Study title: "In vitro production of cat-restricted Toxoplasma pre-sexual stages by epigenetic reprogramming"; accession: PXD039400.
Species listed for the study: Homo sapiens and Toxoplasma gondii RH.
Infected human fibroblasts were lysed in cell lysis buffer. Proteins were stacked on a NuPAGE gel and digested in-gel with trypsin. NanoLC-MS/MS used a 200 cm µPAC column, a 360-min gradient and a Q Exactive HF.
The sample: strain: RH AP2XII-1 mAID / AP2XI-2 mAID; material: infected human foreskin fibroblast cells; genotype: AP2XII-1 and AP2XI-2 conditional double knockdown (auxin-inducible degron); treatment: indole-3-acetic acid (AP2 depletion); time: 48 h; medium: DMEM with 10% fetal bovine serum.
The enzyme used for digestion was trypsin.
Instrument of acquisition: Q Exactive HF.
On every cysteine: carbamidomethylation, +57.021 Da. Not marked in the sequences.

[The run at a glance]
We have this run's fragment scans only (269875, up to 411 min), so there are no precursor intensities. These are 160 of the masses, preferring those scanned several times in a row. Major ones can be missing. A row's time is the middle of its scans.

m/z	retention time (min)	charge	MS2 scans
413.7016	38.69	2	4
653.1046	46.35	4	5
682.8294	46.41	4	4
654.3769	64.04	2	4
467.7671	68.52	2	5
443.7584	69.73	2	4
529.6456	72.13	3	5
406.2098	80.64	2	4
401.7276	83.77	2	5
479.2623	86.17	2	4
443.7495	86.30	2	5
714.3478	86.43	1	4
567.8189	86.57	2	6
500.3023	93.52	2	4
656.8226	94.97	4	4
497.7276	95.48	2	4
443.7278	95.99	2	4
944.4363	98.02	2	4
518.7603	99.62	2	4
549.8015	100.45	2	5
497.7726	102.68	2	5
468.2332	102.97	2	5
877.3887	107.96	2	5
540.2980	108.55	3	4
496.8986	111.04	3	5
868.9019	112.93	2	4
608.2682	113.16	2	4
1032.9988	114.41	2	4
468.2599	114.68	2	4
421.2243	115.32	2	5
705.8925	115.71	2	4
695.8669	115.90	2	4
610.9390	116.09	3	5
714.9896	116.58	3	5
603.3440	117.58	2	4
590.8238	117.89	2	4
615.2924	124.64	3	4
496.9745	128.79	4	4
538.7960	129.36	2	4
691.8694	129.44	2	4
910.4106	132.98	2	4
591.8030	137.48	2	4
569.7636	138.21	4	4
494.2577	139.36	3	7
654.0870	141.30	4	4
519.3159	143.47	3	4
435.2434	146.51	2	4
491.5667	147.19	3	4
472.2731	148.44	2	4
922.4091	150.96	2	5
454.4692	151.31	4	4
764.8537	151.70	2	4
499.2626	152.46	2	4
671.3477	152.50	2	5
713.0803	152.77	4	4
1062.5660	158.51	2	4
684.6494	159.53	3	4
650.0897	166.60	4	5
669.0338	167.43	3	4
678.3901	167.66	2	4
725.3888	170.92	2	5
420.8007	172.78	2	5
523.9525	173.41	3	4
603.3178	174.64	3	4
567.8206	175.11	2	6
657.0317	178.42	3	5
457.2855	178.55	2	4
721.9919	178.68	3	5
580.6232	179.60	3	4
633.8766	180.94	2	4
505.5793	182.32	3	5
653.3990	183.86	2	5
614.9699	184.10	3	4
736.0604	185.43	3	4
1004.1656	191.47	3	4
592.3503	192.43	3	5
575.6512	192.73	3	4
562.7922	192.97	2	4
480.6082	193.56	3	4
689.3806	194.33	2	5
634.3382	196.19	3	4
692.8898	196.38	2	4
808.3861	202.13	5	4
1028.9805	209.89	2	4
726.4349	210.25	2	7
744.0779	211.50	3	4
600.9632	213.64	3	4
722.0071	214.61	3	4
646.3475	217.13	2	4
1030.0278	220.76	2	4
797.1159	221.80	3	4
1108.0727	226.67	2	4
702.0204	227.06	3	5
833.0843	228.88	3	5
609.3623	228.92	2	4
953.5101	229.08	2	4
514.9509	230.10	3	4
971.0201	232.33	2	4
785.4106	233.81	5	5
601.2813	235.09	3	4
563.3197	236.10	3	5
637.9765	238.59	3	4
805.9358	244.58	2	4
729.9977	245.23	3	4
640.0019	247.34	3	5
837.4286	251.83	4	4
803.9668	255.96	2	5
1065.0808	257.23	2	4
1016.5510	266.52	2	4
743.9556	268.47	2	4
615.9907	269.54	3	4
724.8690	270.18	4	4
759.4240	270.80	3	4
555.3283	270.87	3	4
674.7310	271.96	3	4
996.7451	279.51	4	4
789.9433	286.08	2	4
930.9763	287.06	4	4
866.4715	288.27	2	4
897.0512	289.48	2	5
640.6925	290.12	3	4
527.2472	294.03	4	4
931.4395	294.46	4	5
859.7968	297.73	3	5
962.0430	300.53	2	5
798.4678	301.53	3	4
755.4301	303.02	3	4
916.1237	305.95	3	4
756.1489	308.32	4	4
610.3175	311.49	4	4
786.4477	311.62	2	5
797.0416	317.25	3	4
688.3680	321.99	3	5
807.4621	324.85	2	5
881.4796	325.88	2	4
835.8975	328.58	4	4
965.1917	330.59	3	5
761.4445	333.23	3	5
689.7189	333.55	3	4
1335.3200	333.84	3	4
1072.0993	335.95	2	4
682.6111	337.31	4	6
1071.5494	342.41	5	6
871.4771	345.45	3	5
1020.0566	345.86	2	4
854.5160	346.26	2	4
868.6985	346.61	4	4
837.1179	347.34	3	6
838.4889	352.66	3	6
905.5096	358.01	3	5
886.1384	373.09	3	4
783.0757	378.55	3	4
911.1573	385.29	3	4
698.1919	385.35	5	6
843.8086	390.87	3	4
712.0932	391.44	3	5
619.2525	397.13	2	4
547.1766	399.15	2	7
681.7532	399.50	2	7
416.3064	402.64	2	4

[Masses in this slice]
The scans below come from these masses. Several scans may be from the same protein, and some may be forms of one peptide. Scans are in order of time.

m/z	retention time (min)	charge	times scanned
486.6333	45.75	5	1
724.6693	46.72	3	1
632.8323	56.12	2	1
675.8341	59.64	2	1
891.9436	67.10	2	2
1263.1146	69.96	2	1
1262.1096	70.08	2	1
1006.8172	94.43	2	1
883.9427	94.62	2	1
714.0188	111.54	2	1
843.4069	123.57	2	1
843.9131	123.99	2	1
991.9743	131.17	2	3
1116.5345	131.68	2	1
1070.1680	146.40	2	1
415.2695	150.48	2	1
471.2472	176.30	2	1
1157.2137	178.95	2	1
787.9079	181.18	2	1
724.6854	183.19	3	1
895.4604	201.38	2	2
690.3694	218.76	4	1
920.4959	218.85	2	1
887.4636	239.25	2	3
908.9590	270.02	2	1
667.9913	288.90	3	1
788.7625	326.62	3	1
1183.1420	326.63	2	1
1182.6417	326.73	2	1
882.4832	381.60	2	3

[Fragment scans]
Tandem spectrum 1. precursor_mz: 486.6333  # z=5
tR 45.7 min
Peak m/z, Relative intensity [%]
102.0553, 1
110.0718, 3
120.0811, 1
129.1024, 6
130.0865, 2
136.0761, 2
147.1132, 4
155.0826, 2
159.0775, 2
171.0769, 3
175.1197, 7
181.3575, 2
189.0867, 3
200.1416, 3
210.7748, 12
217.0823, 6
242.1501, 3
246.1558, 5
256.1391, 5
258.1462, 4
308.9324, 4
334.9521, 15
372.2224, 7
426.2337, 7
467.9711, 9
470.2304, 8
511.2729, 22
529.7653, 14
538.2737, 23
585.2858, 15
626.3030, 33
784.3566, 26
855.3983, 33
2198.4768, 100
Proposed peptide: EKREELTDGQATSEASADAGHAR, very likely
Peak labels: 175.1197 y(1), 246.1558 y(2), 511.2729 y(5), 256.1391 y(5)++, 626.3030 y(6), 784.3566 y(8), 855.3983 y(9), 258.1462 b(2), 529.7653 b(9)++, 585.2858 b(10)-NH3++, 102.0553 a(1), 159.0775 internal AS, 171.0769 internal TS-H2O, 189.0867 internal TS, 217.0823 internal TD, 110.0718 immonium H

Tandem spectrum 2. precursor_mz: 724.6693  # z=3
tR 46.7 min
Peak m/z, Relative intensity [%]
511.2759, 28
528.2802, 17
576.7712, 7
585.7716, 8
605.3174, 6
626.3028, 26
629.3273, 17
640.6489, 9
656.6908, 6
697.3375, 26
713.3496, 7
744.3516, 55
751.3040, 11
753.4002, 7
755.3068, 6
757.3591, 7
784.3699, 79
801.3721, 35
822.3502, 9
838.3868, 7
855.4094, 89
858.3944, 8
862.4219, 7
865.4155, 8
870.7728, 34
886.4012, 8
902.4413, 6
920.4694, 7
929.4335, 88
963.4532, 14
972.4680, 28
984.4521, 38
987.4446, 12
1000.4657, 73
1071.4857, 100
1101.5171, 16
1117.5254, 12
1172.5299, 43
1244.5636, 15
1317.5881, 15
Compared with scan 1, this peptide measures about 257.14 Da lighter. The peaks in common include that scan's y(5), y(6), y(8) and y(9).
Proposed peptide: REELTDGQATSEASADAGHAR, near certain
Peak labels: 511.2759 y(5), 626.3028 y(6), 697.3375 y(7), 784.3699 y(8), 855.4094 y(9), 984.4521 y(10), 1071.4857 y(11), 1172.5299 y(12), 528.2802 b(4), 629.3273 b(5), 744.3516 b(6), 801.3721 b(7), 929.4335 b(8), 1000.4657 b(9), 1101.5171 b(10), 1317.5881 b(12), 838.3868 y(9)-NH3, 585.7716 b(11)-H2O++, 822.3502 b(16)-H2O++, 886.4012 b(18)-H2O++

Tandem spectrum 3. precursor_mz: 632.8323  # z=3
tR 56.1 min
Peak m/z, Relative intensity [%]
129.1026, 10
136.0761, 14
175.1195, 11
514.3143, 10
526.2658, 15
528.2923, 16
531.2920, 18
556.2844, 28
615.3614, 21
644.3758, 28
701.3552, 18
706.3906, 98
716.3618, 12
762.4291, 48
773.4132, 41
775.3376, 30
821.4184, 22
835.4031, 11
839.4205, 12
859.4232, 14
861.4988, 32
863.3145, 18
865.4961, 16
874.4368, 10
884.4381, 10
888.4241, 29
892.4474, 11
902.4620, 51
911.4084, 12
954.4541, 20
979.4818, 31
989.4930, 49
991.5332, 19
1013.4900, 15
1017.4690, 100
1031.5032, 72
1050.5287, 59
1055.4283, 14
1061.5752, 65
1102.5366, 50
Proposed peptide: no peptide assigned

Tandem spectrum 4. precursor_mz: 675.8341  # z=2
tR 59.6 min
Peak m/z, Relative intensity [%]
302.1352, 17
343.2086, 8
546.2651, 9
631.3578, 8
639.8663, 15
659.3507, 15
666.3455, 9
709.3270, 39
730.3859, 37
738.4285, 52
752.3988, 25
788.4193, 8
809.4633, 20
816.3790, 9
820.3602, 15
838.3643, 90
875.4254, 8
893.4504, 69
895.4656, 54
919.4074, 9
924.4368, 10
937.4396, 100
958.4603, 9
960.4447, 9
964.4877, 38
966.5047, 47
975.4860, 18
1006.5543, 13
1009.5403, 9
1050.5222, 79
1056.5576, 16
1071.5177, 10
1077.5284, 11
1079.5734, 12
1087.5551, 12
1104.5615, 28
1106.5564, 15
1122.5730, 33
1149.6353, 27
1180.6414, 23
Proposed peptide: LDASAYAEQAGVR, very likely
Peak labels: 659.3507 y(6), 730.3859 y(7), 893.4504 y(8), 964.4877 y(9)
Probably co-isolated: SDVLVEYQGEGR, 2+, precursor 676.33. Ions: 302.1352 b(3), 546.2651 y(5), 709.3270 y(6), 937.4396 y(8), 1050.5222 y(9)

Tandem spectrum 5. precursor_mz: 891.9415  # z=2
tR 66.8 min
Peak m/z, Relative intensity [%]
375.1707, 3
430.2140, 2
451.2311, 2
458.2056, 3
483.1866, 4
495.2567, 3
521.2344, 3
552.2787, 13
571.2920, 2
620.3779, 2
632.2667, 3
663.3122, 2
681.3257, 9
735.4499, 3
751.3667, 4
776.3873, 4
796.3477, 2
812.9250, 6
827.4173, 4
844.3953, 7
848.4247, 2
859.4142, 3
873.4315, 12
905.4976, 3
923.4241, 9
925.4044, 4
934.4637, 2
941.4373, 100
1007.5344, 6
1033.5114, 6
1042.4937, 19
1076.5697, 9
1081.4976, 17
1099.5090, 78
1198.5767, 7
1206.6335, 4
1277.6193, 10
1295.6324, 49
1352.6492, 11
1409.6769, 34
Proposed peptide: ILM(+15.99)GGPVGTPYEGGQYK, near certain
Peak labels: 495.2567 y(4), 552.2787 y(5), 681.3257 y(6), 844.3953 y(7), 941.4373 y(8), 1042.4937 y(9), 1099.5090 y(10), 1198.5767 y(11), 1295.6324 y(12), 1352.6492 y(13), 1409.6769 y(14), 663.3122 y(6)-H2O, 923.4241 y(8)-H2O, 1081.4976 y(10)-H2O, 1277.6193 y(12)-H2O, 620.3779 b(7)-CH4SO, 375.1707 internal LM(+15.99)GG, 632.2667 internal PYEGGQ

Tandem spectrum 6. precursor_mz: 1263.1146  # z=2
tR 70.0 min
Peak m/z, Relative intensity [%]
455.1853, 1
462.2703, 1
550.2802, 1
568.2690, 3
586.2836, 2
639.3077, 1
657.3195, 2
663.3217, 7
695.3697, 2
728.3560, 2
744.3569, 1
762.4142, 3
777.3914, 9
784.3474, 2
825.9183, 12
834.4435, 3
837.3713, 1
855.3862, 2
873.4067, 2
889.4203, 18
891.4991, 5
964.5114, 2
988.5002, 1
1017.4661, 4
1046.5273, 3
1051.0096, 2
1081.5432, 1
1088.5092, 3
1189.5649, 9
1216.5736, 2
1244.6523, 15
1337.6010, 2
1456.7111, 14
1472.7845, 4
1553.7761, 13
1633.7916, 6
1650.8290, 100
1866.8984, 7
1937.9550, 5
Proposed peptide: ETQNLASEPPPGITAQPEPNNYR isolated at M+2, near certain
Peak labels: 663.3217 y(5), 889.4203 y(7), 1017.4661 y(8), 1088.5092 y(9), 1189.5649 y(10), 1456.7111 y(13), 1553.7761 y(14), 777.3914 y(14)++, 1650.8290 y(15), 825.9183 y(15)++, 1866.8984 y(17), 1937.9550 y(18), 586.2836 b(5), 657.3195 b(6), 744.3569 b(7), 873.4067 b(8), 1633.7916 y(15)-NH3, 455.1853 b(4)-H2O, 568.2690 b(5)-H2O, 639.3077 b(6)-H2O, 855.3862 b(8)-H2O, 462.2703 internal PPPGI

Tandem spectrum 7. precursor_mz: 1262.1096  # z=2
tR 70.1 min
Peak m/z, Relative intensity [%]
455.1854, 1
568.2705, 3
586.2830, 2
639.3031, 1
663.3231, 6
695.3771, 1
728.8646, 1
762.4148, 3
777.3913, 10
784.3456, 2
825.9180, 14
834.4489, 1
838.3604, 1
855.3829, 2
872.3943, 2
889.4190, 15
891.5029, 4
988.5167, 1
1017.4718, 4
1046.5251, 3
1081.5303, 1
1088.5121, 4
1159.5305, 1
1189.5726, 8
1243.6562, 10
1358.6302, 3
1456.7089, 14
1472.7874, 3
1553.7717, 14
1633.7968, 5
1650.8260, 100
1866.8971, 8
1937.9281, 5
Proposed peptide: ETQNLASEPPPGITAQPEPNNYR, very likely
Peak labels: 663.3231 y(5), 889.4190 y(7), 1017.4718 y(8), 1088.5121 y(9), 1189.5726 y(10), 1456.7089 y(13), 728.8646 y(13)++, 1553.7717 y(14), 777.3913 y(14)++, 1650.8260 y(15), 825.9180 y(15)++, 1866.8971 y(17), 1937.9281 y(18), 586.2830 b(5), 872.3943 y(7)-NH3, 1633.7968 y(15)-NH3, 455.1854 b(4)-H2O, 568.2705 b(5)-H2O, 639.3031 b(6)-H2O, 855.3829 b(8)-H2O

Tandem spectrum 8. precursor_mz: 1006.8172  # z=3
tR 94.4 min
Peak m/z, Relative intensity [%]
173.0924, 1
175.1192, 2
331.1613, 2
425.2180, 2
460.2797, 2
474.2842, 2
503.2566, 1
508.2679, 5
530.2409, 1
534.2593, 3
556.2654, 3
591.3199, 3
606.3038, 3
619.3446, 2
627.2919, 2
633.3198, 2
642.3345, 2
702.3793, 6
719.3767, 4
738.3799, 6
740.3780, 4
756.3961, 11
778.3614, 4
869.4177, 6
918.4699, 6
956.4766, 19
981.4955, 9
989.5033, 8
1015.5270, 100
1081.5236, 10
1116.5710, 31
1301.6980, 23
Proposed peptide: TAASPAKEPQETAESTDWTPAQQMALEK isolated at M+2, very likely
Peak labels: 460.2797 y(4), 591.3199 y(5), 719.3767 y(6), 918.4699 y(8), 1015.5270 y(9), 508.2679 y(9)++, 1116.5710 y(10), 173.0924 b(2), 331.1613 b(4), 756.3961 b(8), 981.4955 b(10), 606.3038 b(12)++, 738.3799 b(8)-H2O, 425.2180 internal PAQQ, 627.2919 internal PAQQMA

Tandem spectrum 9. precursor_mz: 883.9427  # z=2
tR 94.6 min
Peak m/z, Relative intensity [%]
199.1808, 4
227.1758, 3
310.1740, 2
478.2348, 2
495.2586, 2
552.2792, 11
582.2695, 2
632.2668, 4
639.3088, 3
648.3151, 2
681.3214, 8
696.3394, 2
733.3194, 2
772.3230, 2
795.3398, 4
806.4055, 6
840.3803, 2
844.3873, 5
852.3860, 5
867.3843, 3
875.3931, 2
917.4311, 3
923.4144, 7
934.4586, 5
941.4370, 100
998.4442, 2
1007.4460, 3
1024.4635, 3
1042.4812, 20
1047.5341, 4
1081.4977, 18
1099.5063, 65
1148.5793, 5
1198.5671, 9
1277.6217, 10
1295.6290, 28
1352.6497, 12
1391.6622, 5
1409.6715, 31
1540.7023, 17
Compared with scan 5, the neutral mass is about 16.00 Da lighter. The peaks in common include scan 5's y(7), y(8), y(9), y(10), y(11), y(12), y(13) and y(14).
Proposed peptide: ILMGGPVGTPYEGGQYK, near certain
Peak labels: 310.1740 y(2), 495.2586 y(4), 552.2792 y(5), 681.3214 y(6), 844.3873 y(7), 941.4370 y(8), 1042.4812 y(9), 1099.5063 y(10), 1198.5671 y(11), 1295.6290 y(12), 648.3151 y(12)++, 1352.6497 y(13), 1409.6715 y(14), 1540.7023 y(15), 227.1758 b(2), 478.2348 y(4)-NH3, 1024.4635 y(9)-H2O, 1081.4977 y(10)-H2O, 1277.6217 y(12)-H2O, 639.3088 y(12)-H2O++, 1391.6622 y(14)-H2O, 696.3394 y(14)-H2O++, 199.1808 a(2), 632.2668 internal PYEGGQ

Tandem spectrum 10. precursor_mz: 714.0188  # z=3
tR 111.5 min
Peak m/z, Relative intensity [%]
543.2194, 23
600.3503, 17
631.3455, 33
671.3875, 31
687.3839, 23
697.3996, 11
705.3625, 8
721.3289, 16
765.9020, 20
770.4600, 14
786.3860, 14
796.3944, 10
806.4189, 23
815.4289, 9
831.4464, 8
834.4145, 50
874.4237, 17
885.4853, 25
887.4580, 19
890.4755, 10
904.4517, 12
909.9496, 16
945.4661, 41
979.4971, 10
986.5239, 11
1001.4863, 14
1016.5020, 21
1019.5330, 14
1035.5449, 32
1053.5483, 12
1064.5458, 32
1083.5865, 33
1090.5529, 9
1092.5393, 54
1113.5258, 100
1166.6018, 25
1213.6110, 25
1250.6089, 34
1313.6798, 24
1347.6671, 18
Proposed peptide: RQYDSALPFDDSIPSASAAK isolated at M+1, toss-up
Peak labels: 631.3455 y(7), 831.4464 y(9), 721.3289 b(6), 834.4145 b(7), 806.4189 a(7)

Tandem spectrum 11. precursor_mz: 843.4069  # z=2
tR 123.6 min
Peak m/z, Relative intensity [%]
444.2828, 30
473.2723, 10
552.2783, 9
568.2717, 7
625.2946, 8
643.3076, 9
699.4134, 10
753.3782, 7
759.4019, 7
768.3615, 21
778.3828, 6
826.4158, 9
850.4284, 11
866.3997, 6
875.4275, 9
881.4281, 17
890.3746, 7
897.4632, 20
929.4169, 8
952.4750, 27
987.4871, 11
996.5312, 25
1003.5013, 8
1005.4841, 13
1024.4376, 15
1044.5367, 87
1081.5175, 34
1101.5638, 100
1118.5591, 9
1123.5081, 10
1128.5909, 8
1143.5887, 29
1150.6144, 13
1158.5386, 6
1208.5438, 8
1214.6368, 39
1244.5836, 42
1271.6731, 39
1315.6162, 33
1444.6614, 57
Proposed peptide: IQEAYEALTDTEFR, near certain
Peak labels: 552.2783 y(4), 952.4750 y(8), 1081.5175 y(9), 1244.5836 y(10), 1315.6162 y(11), 1444.6614 y(12)

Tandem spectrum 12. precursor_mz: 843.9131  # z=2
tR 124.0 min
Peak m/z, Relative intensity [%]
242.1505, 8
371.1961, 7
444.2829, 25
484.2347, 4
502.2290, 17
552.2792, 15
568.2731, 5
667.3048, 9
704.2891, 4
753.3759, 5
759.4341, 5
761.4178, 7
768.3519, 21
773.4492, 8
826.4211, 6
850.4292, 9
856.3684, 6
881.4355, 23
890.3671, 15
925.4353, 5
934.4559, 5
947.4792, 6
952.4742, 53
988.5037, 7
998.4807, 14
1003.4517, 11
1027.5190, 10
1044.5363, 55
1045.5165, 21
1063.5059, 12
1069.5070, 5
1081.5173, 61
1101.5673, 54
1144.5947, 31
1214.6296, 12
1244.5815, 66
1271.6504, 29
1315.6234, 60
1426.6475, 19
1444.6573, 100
Proposed peptide: IQEAYEALTDTEFR isolated at M+1, near certain
Peak labels: 552.2792 y(4), 667.3048 y(5), 768.3519 y(6), 881.4355 y(7), 952.4742 y(8), 1081.5173 y(9), 1244.5815 y(10), 1315.6234 y(11), 1444.6573 y(12), 242.1505 b(2), 371.1961 b(3), 934.4559 y(8)-H2O, 1063.5059 y(9)-H2O, 1426.6475 y(12)-H2O

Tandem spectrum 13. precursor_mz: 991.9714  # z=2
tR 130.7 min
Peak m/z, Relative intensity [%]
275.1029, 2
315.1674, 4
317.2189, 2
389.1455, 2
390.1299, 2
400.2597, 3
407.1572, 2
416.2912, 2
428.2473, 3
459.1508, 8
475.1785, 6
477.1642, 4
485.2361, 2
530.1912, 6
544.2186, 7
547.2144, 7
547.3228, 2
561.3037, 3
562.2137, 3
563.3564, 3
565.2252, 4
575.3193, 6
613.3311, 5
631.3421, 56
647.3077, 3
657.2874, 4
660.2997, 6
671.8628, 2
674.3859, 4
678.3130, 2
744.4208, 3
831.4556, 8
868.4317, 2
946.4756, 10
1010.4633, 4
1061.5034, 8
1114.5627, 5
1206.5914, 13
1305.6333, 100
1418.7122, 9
Proposed peptide: QYDSALPFDDSIPSASAAK, very likely
Peak labels: 631.3421 y(7), 744.4208 y(8), 831.4556 y(9), 946.4756 y(10), 1061.5034 y(11), 1305.6333 y(13), 1418.7122 y(14), 407.1572 b(3), 565.2252 b(5), 678.3130 b(6), 613.3311 y(7)-H2O, 275.1029 b(2)-NH3, 389.1455 b(3)-H2O, 390.1299 b(3)-NH3, 477.1642 b(4)-NH3, 547.2144 b(5)-H2O, 660.2997 b(6)-H2O, 475.1785 internal PFDD, 485.2361 internal PSASAA, 562.2137 internal PFDDS

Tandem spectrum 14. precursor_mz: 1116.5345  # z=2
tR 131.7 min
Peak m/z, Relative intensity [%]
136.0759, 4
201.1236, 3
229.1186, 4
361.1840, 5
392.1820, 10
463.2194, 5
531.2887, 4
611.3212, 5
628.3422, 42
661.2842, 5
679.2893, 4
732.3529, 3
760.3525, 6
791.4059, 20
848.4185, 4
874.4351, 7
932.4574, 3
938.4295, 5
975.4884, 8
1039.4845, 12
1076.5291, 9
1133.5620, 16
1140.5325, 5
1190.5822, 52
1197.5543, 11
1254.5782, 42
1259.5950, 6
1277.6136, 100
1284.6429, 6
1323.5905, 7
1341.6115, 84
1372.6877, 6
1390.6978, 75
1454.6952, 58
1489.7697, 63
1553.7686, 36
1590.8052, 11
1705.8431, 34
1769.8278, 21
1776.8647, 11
Proposed peptide: no peptide assigned

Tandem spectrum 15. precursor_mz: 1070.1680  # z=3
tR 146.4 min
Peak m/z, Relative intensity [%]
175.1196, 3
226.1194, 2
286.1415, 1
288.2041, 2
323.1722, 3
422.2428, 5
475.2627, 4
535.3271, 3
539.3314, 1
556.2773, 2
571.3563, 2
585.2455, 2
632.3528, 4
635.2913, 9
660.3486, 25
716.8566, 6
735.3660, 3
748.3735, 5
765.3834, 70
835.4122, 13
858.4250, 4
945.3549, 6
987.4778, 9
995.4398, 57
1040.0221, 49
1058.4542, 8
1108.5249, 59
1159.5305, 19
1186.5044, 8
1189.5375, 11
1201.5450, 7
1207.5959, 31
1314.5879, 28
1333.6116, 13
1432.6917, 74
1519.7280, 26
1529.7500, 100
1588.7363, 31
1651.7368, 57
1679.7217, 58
Proposed peptide: LRDFQPTEGDSSVSCPPQVLCSLCTAQR, near certain
Peak labels: 175.1196 y(1), 475.2627 y(4), 635.2913 y(5), 748.3735 y(6), 835.4122 y(7), 995.4398 y(8), 1108.5249 y(9), 1207.5959 y(10), 716.8566 y(12)++, 1529.7500 y(13), 765.3834 y(13)++, 660.3486 b(5), 987.4778 b(8), 1159.5305 b(10), 1333.6116 b(12), 1432.6917 b(13), 1519.7280 b(14), 1679.7217 b(15), 632.3528 a(5), 1651.7368 a(15), 226.1194 internal QP, 323.1722 internal PPQ, 422.2428 internal PPQV, 535.3271 internal PPQVL
Probably co-isolated: VDALSPQLQQLACECYSR, 2+, precursor 1069.51. Ions: 286.1415 b(3), 585.2455 y(4), 945.3549 y(7), 1186.5044 y(9)

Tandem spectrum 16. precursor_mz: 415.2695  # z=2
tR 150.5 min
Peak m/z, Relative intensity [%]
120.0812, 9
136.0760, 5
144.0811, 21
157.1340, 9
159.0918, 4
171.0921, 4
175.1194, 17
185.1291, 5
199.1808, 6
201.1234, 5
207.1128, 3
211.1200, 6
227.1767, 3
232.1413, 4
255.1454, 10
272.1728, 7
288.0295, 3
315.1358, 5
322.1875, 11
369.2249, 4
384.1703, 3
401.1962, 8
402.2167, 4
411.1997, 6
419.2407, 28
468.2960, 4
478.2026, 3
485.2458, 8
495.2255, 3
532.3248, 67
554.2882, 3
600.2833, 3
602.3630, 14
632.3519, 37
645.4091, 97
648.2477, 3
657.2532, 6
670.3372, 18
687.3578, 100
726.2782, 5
Proposed peptide: ALLLFPR, near certain
Peak labels: 175.1194 y(1), 272.1728 y(2), 419.2407 y(3), 532.3248 y(4), 645.4091 y(5), 185.1291 b(2), 255.1454 y(2)-NH3, 402.2167 y(3)-NH3, 157.1340 a(2), 199.1808 internal LL-CO, 227.1767 internal LL, 120.0812 immonium F

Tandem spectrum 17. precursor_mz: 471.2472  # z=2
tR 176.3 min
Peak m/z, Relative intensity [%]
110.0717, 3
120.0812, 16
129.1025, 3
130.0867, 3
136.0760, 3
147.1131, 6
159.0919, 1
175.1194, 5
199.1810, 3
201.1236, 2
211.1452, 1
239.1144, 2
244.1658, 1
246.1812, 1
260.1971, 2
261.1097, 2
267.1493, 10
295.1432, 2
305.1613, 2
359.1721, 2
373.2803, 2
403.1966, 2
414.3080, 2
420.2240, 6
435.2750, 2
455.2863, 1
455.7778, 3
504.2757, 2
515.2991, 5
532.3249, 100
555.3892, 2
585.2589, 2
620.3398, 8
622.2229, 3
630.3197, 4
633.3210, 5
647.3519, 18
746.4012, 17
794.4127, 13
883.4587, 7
Proposed peptide: FFDPLFR, near certain
Peak labels: 175.1194 y(1), 435.2750 y(3), 532.3249 y(4), 647.3519 y(5), 794.4127 y(6), 295.1432 b(2), 305.1613 y(2)-NH3, 515.2991 y(4)-NH3, 630.3197 y(5)-NH3, 267.1493 a(2), 211.1452 internal PL, 120.0812 immonium F
Probably co-isolated: INLWHLEITDR, 3+, precursor 470.59. Ions: 504.2757 y(4), 633.3210 y(5), 746.4012 y(6), 883.4587 y(7)

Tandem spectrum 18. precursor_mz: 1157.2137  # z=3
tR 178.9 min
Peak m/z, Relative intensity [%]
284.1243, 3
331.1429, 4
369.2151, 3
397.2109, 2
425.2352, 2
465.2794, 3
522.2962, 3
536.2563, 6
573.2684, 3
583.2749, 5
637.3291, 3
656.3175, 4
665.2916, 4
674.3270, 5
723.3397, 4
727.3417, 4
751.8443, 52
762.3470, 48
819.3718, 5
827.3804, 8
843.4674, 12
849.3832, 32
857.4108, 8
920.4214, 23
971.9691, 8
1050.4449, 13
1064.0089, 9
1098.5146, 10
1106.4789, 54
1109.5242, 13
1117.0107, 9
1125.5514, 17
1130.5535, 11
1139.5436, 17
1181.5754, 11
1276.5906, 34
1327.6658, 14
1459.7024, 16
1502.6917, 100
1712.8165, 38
Proposed peptide: VACIETPLVDESGESPAPLPEGLGEASPETCQK isolated at M+2, very likely
Peak labels: 536.2563 y(4), 665.2916 y(5), 762.3470 y(6), 849.3832 y(7), 920.4214 y(8), 1106.4789 y(10), 1276.5906 y(12), 1502.6917 y(14), 751.8443 y(14)++, 1712.8165 y(16), 331.1429 b(3), 573.2684 b(5), 674.3270 b(6), 656.3175 b(6)-H2O, 284.1243 internal PEG, 397.2109 internal LPEG, 583.2749 internal PEGLGE

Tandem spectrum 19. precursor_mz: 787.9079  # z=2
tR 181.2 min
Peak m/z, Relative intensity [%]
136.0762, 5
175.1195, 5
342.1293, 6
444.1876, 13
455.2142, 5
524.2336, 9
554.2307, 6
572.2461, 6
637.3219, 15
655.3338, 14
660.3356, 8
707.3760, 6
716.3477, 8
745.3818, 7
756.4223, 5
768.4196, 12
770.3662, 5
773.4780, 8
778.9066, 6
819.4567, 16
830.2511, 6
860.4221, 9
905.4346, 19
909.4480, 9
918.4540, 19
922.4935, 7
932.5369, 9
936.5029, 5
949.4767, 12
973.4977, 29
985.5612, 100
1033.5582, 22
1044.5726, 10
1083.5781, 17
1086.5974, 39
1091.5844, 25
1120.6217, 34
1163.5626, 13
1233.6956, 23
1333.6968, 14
Proposed peptide: QSSWTPDELSLLAK, toss-up
Peak labels: 773.4780 y(7), 985.5612 y(9), 1086.5974 y(10), 572.2461 b(5)-H2O, 778.9066 parent-H2O++, 342.1293 internal PDE, 455.2142 internal PDEL, 655.3338 internal PDELSL

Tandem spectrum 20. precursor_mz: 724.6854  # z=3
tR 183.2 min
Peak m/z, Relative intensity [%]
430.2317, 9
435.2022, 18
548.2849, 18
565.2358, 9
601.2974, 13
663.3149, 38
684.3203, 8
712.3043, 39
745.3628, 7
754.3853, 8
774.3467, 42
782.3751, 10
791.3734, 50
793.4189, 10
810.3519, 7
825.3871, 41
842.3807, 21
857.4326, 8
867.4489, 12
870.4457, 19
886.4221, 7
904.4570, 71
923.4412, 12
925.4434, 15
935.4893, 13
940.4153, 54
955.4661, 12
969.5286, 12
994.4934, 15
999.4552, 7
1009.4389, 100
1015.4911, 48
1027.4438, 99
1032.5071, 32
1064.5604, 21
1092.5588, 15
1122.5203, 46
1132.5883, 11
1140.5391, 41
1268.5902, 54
Proposed peptide: DSHPQFLDSLQLQDLCQK, near certain
Peak labels: 435.2022 y(3), 548.2849 y(4), 663.3149 y(5), 791.3734 y(6), 904.4570 y(7), 1032.5071 y(8), 565.2358 b(5), 712.3043 b(6), 825.3871 b(7), 940.4153 b(8), 1027.4438 b(9), 1140.5391 b(10), 1268.5902 b(11), 774.3467 y(6)-NH3, 1015.4911 y(8)-NH3, 1009.4389 b(9)-H2O, 1122.5203 b(10)-H2O, 999.4552 a(9), 601.2974 internal PQFLD

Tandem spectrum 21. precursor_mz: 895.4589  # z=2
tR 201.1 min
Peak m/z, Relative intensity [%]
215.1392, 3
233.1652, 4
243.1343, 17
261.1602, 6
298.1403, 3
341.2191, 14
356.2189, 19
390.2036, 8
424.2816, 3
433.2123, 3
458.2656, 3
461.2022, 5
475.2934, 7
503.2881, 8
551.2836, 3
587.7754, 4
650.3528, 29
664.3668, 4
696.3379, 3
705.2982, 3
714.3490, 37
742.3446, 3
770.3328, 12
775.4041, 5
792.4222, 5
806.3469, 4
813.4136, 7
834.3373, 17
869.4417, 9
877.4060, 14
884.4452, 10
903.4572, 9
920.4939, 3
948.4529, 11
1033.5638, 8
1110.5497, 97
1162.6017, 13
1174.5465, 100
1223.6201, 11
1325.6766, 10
Proposed peptide: LELFLPEAYPM(+15.99)EPPK, near certain
Peak labels: 341.2191 y(3), 714.3490 y(6), 877.4060 y(7), 948.4529 y(8), 1174.5465 y(10), 587.7754 y(10)++, 243.1343 b(2), 356.2189 b(3), 503.2881 b(4), 650.3528 y(6)-CH4SO, 696.3379 y(6)-H2O, 813.4136 y(7)-CH4SO, 1110.5497 y(10)-CH4SO, 215.1392 a(2), 475.2934 a(4), 233.1652 internal LF-CO, 261.1602 internal LF, 298.1403 internal PEA, 390.2036 internal ELF, 461.2022 internal PEAY
Probably co-isolated: FSTEYELQQLEQFK, 2+, precursor 895.44. Ions: 551.2836 y(4), 664.3668 y(5), 792.4222 y(6), 1033.5638 y(8), 1325.6766 y(10)

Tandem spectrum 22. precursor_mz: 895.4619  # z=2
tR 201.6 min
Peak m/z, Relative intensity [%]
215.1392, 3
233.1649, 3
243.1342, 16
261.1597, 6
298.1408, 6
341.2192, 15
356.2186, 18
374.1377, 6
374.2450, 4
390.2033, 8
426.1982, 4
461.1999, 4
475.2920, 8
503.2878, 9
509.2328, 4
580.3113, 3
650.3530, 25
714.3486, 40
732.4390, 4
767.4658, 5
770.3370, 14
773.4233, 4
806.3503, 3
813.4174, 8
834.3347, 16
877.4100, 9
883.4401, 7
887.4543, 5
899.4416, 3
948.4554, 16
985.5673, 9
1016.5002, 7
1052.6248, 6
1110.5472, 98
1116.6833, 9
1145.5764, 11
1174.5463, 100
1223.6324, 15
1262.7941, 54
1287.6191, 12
Same precursor as scan 21. The peaks in common include scan 21's b(2), b(3), b(4), y(3), y(6), y(7), y(8) and y(10).
Proposed peptide: LELFLPEAYPM(+15.99)EPPK, near certain
Peak labels: 341.2192 y(3), 714.3486 y(6), 877.4100 y(7), 948.4554 y(8), 1174.5463 y(10), 1287.6191 y(11), 243.1342 b(2), 356.2186 b(3), 503.2878 b(4), 650.3530 y(6)-CH4SO, 813.4174 y(7)-CH4SO, 1110.5472 y(10)-CH4SO, 1223.6324 y(11)-CH4SO, 215.1392 a(2), 475.2920 a(4), 298.1408 internal PEA, 374.1377 internal PM(+15.99)E, 374.2450 internal LFL, 390.2033 internal ELF

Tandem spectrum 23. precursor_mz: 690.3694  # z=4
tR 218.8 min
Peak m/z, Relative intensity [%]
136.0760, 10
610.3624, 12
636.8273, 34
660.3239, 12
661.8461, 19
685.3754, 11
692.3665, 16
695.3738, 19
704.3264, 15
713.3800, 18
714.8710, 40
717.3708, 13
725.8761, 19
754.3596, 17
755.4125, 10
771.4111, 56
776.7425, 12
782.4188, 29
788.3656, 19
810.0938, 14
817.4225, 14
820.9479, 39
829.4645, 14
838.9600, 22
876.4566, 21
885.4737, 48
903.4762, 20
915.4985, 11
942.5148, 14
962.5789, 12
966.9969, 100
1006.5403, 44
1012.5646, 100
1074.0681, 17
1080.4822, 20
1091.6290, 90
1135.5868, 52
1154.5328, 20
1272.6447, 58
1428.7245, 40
Proposed peptide: LLGEAQTLYEVLGVHEGTTTEEIKK, very likely
Peak labels: 1006.5403 y(9), 1135.5868 y(10), 1272.6447 y(11), 636.8273 y(11)++, 1428.7245 y(13), 714.8710 y(13)++, 771.4111 y(14)++, 820.9479 y(15)++, 885.4737 y(16)++, 966.9969 y(17)++, 1074.0681 y(19)++, 713.3800 b(7), 876.4566 y(16)-H2O++, 695.3738 b(7)-H2O, 136.0760 immonium Y

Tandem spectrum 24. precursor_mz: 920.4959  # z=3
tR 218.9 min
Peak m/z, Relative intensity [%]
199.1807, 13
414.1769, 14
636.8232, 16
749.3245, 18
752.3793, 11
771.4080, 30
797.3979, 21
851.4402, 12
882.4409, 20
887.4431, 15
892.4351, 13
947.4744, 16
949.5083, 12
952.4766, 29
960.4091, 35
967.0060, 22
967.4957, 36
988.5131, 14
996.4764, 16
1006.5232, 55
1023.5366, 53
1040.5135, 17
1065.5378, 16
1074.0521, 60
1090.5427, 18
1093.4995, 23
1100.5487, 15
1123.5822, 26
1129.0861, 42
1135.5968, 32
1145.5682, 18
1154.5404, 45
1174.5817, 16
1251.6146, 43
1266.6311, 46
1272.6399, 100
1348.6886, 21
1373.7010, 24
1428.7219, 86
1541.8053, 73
Proposed peptide: LLGEAQTLYEVLGVHEGTTTEEIKK isolated at M+1, very likely
Peak labels: 949.5083 y(8), 1006.5232 y(9), 1135.5968 y(10), 1272.6399 y(11), 636.8232 y(11)++, 1428.7219 y(13), 1541.8053 y(14), 771.4080 y(14)++, 967.0060 y(17)++, 1023.5366 y(18)++, 1074.0521 y(19)++, 1266.6311 y(23)++, 988.5131 y(9)-H2O, 1065.5378 y(19)-NH3++, 1129.0861 y(20)-H2O++, 1100.5487 b(10)-H2O, 947.4744 b(18)-NH3++, 199.1807 a(2)

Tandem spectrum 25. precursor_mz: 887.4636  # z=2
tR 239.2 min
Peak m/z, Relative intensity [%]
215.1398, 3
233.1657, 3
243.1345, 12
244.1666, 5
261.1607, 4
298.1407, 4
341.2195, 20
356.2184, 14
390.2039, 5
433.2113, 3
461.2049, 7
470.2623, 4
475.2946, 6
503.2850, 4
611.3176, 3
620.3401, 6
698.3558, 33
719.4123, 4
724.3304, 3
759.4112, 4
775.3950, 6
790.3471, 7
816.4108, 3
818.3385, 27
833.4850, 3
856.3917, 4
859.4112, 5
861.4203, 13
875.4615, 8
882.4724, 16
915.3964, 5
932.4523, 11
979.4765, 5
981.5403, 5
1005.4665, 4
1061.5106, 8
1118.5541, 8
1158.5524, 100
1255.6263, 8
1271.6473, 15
Compared with scan 21, the neutral mass is about 15.99 Da lighter. The peaks in common include that scan's b(2), b(3), b(4) and y(3). Shifted by that mass: that scan's y(6) to 698.3558, y(7) to 861.4203, y(8) to 932.4523, y(10) to 1158.5524.
Proposed peptide: LELFLPEAYPMEPPK, near certain
Peak labels: 244.1666 y(2), 341.2195 y(3), 470.2623 y(4), 698.3558 y(6), 861.4203 y(7), 932.4523 y(8), 1158.5524 y(10), 1271.6473 y(11), 243.1345 b(2), 356.2184 b(3), 503.2850 b(4), 215.1398 a(2), 475.2946 a(4), 233.1657 internal LF-CO, 261.1607 internal LF, 298.1407 internal PEA, 390.2039 internal ELF, 461.2049 internal PEAY

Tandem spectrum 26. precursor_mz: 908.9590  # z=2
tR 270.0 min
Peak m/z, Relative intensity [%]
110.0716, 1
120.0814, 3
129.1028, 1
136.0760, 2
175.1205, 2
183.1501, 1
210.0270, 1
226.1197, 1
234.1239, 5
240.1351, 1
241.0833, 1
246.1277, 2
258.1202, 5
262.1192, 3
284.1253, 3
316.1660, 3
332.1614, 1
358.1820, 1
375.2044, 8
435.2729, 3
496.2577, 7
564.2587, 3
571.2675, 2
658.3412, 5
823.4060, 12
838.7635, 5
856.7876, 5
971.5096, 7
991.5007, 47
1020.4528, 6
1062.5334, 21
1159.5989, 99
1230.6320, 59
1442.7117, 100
Proposed peptide: NFLPDAPAPALCDFLR, near certain
Peak labels: 175.1205 y(1), 435.2729 y(3), 823.4060 y(6), 991.5007 y(8), 496.2577 y(8)++, 1062.5334 y(9), 1159.5989 y(10), 1230.6320 y(11), 1442.7117 y(13), 262.1192 b(2), 375.2044 b(3), 358.1820 b(3)-NH3, 234.1239 a(2), 240.1351 internal APA, 284.1253 internal PDA, 120.0814 immonium F

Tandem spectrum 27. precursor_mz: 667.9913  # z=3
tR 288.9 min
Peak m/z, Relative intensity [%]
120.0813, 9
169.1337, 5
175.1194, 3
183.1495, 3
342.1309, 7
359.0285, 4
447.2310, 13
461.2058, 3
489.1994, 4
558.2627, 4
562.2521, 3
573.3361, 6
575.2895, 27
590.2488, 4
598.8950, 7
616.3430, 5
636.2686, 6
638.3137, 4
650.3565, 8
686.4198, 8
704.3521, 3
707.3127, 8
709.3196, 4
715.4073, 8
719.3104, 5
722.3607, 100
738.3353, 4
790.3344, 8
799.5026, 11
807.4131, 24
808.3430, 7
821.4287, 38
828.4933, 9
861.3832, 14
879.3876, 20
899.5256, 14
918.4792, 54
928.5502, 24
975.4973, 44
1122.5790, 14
Proposed peptide: TPEDFFAAFGPVFQSNAR isolated at M+1, near certain
Peak labels: 175.1194 y(1), 447.2310 y(4), 575.2895 y(5), 722.3607 y(6), 821.4287 y(7), 918.4792 y(8), 975.4973 y(9), 1122.5790 y(10), 590.2488 b(5), 808.3430 b(7), 879.3876 b(8), 558.2627 y(5)-NH3, 704.3521 y(6)-H2O, 719.3104 b(6)-H2O, 790.3344 b(7)-H2O, 861.3832 b(8)-H2O, 562.2521 a(5), 342.1309 internal PED, 489.1994 internal PEDF, 636.2686 internal PEDFF, 120.0813 immonium F

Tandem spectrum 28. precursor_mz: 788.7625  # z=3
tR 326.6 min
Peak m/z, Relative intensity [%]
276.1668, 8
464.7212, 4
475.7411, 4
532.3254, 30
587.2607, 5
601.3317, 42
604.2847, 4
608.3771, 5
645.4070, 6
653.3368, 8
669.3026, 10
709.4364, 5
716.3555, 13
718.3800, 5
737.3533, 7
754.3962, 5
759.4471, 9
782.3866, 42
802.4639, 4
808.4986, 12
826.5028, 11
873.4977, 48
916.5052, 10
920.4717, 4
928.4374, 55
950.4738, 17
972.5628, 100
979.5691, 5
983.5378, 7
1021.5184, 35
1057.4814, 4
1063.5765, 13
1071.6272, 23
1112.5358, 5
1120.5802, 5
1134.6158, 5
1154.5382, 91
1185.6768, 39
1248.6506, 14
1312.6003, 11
Proposed peptide: TVLLSIQALLSAPEPDDPLDTR, very likely
Peak labels: 276.1668 y(2), 601.3317 y(5), 716.3555 y(6), 928.4374 y(8), 464.7212 y(8)++, 1057.4814 y(9), 1154.5382 y(10), 1312.6003 y(12), 826.5028 b(8), 604.2847 y(11)-H2O++, 808.4986 b(8)-H2O
Probably co-isolated: GFWNVVNNIPFLR, 2+, precursor 788.43. Ions: 532.3254 y(4), 645.4070 y(5), 759.4471 y(6), 873.4977 y(7), 972.5628 y(8), 1071.6272 y(9), 1185.6768 y(10)

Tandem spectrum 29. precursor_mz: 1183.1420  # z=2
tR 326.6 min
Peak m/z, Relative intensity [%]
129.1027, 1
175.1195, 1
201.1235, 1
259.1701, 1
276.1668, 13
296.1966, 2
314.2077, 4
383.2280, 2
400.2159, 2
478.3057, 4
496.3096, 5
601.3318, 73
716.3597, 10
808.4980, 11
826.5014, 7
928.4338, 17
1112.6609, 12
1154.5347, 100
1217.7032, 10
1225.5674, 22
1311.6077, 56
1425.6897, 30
Proposed peptide: TVLLSIQALLSAPEPDDPLDTR isolated at M+1, near certain
Peak labels: 175.1195 y(1), 276.1668 y(2), 601.3318 y(5), 716.3597 y(6), 928.4338 y(8), 1154.5347 y(10), 1225.5674 y(11), 1425.6897 y(13), 201.1235 b(2), 314.2077 b(3), 826.5014 b(8), 296.1966 b(3)-H2O, 496.3096 b(5)-H2O, 808.4980 b(8)-H2O

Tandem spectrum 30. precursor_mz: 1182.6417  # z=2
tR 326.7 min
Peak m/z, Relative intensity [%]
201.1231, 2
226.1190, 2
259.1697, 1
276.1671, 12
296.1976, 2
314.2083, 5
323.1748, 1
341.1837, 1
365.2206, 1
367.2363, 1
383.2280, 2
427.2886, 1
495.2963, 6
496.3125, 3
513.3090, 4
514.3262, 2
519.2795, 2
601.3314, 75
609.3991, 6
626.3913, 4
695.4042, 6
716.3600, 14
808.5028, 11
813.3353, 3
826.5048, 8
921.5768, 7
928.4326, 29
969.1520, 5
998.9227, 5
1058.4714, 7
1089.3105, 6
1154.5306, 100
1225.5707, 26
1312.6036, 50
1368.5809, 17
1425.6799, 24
Same neutral mass as scan 28, in a different charge state and at about the same time. Shared peaks include scan 28's b(8), y(2), y(5), y(6), y(8), y(10) and y(12).
Proposed peptide: TVLLSIQALLSAPEPDDPLDTR, near certain
Peak labels: 276.1671 y(2), 601.3314 y(5), 716.3600 y(6), 928.4326 y(8), 1154.5306 y(10), 1225.5707 y(11), 1312.6036 y(12), 1425.6799 y(13), 201.1231 b(2), 314.2083 b(3), 427.2886 b(4), 514.3262 b(5), 826.5048 b(8), 296.1976 b(3)-H2O, 496.3125 b(5)-H2O, 609.3991 b(6)-H2O, 808.5028 b(8)-H2O, 921.5768 b(9)-H2O

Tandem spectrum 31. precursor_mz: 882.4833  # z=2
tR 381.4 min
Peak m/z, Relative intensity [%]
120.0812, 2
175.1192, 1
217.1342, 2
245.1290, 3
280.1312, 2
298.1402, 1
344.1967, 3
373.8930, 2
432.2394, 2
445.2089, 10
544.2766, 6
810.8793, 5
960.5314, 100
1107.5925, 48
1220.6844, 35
Proposed peptide: (+42.01)-ASPFVLFPPSFFLPR, near certain
Peak labels: 175.1192 y(1), 432.2394 y(7)++, 960.5314 y(8), 1107.5925 y(9), 1220.6844 y(10), 298.1402 b(3), 445.2089 b(4), 544.2766 b(5), 280.1312 b(3)-H2O, 217.1342 internal PF-CO, 245.1290 internal PF, 344.1967 internal PFV, 120.0812 immonium F

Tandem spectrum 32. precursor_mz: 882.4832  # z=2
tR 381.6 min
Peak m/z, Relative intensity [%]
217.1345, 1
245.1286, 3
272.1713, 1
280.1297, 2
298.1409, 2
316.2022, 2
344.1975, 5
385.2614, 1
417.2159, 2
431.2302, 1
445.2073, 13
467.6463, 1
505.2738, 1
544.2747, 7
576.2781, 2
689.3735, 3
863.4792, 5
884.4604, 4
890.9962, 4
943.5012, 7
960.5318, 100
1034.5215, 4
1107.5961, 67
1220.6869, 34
The same precursor as scan 31 and at about the same time. The peaks in common include that scan's b(3), b(4), b(5), y(8), y(9) and y(10).
Proposed peptide: (+42.01)-ASPFVLFPPSFFLPR, near certain
Peak labels: 272.1713 y(2), 385.2614 y(3), 863.4792 y(7), 960.5318 y(8), 1107.5961 y(9), 1220.6869 y(10), 298.1409 b(3), 445.2073 b(4), 544.2747 b(5), 943.5012 y(8)-NH3, 280.1297 b(3)-H2O, 417.2159 a(4), 217.1345 internal PF-CO, 245.1286 internal PF, 344.1975 internal PFV, 431.2302 internal SPFV

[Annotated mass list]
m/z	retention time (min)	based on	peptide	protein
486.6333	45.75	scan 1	EKREELTDGQATSEASADAGHAR	DnaJ domain-containing protein (V4ZCU3)
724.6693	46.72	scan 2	REELTDGQATSEASADAGHAR	DnaJ domain-containing protein (V4ZCU3)
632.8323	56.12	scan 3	not assigned	-
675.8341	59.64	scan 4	LDASAYAEQAGVR	Uncharacterized protein (B9Q768)
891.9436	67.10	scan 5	ILM(+15.99)GGPVGTPYEGGQYK	Ubiquitin-conjugating enzyme E2, putative (B9Q3D0)
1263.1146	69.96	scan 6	ETQNLASEPPPGITAQPEPNNYR isolated at M+2	Ubiquitin-conjugating enzyme E2, putative (B9Q3D0)
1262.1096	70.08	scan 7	ETQNLASEPPPGITAQPEPNNYR	Ubiquitin-conjugating enzyme E2, putative (B9Q3D0)
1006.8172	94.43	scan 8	TAASPAKEPQETAESTDWTPAQQMALEK isolated at M+2	DnaJ domain-containing protein (V4ZCU3)
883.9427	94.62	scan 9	ILMGGPVGTPYEGGQYK	Ubiquitin-conjugating enzyme E2, putative (B9Q3D0)
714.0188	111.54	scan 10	RQYDSALPFDDSIPSASAAK isolated at M+1 (uncertain)	DnaJ domain-containing protein (V4ZCU3), if the peptide is right
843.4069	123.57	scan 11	IQEAYEALTDTEFR	DnaJ domain-containing protein (V4ZCU3)
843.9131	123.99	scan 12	IQEAYEALTDTEFR isolated at M+1	DnaJ domain-containing protein (V4ZCU3)
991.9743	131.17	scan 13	QYDSALPFDDSIPSASAAK	DnaJ domain-containing protein (V4ZCU3)
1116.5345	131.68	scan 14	not assigned	-
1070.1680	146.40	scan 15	LRDFQPTEGDSSVSCPPQVLCSLCTAQR	DnaJ domain-containing protein (V4ZCU3)
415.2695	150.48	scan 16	ALLLFPR	Uncharacterized protein (B9Q768)
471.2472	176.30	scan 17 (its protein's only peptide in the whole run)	FFDPLFR	Uncharacterized protein (B6KP11) (rests on one peptide)
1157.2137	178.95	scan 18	VACIETPLVDESGESPAPLPEGLGEASPETCQK isolated at M+2	DnaJ domain-containing protein (V4ZCU3)
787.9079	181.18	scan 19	QSSWTPDELSLLAK (uncertain)	DnaJ domain-containing protein (V4ZCU3), if the peptide is right
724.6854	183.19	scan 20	DSHPQFLDSLQLQDLCQK	DnaJ domain-containing protein (V4ZCU3)
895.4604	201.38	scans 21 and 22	LELFLPEAYPM(+15.99)EPPK	Ubiquitin-conjugating enzyme E2, putative (B9Q3D0)
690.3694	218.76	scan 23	LLGEAQTLYEVLGVHEGTTTEEIKK	DnaJ domain-containing protein (V4ZCU3)
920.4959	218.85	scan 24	LLGEAQTLYEVLGVHEGTTTEEIKK isolated at M+1	DnaJ domain-containing protein (V4ZCU3)
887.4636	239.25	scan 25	LELFLPEAYPMEPPK	Ubiquitin-conjugating enzyme E2, putative (B9Q3D0)
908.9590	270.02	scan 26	NFLPDAPAPALCDFLR	Uncharacterized protein (B9Q768)
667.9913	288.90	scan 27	TPEDFFAAFGPVFQSNAR isolated at M+1	DnaJ domain-containing protein (V4ZCU3)
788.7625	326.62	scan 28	TVLLSIQALLSAPEPDDPLDTR	Ubiquitin-conjugating enzyme E2, putative (B9Q3D0)
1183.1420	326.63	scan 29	TVLLSIQALLSAPEPDDPLDTR isolated at M+1	Ubiquitin-conjugating enzyme E2, putative (B9Q3D0)
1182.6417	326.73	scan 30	TVLLSIQALLSAPEPDDPLDTR	Ubiquitin-conjugating enzyme E2, putative (B9Q3D0)
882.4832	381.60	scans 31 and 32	(+42.01)-ASPFVLFPPSFFLPR	DnaJ domain-containing protein (V4ZCU3)

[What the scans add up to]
- Scans 1, 2, 8, 11, 12, 13, 15, 18, 20, 23, 24, 27, 31 and 32: 11 peptides of DnaJ domain-containing protein (BN1205_046040, V4ZCU3, Toxoplasma gondii). These scans cover residues 2-44, 123-147, 185-207, 211-224, 226-262, 433-450, 466-498 and 640-667 of its 714 residues. Scans 10 and 19 may belong here too.
- Scans 4, 16 and 26: 3 peptides of Uncharacterized protein (BN1205_061610, B9Q768, Toxoplasma gondii). These scans cover residues 209-215, 282-297 and 448-460 of its 558 residues.
- Scans 5, 6, 7, 9, 21, 22, 25, 28, 29 and 30: 4 peptides of Ubiquitin-conjugating enzyme E2, putative (BN1205_041140, B9Q3D0, Toxoplasma gondii). These scans cover residues 10-32, 36-67 and 102-123 of its 155 residues.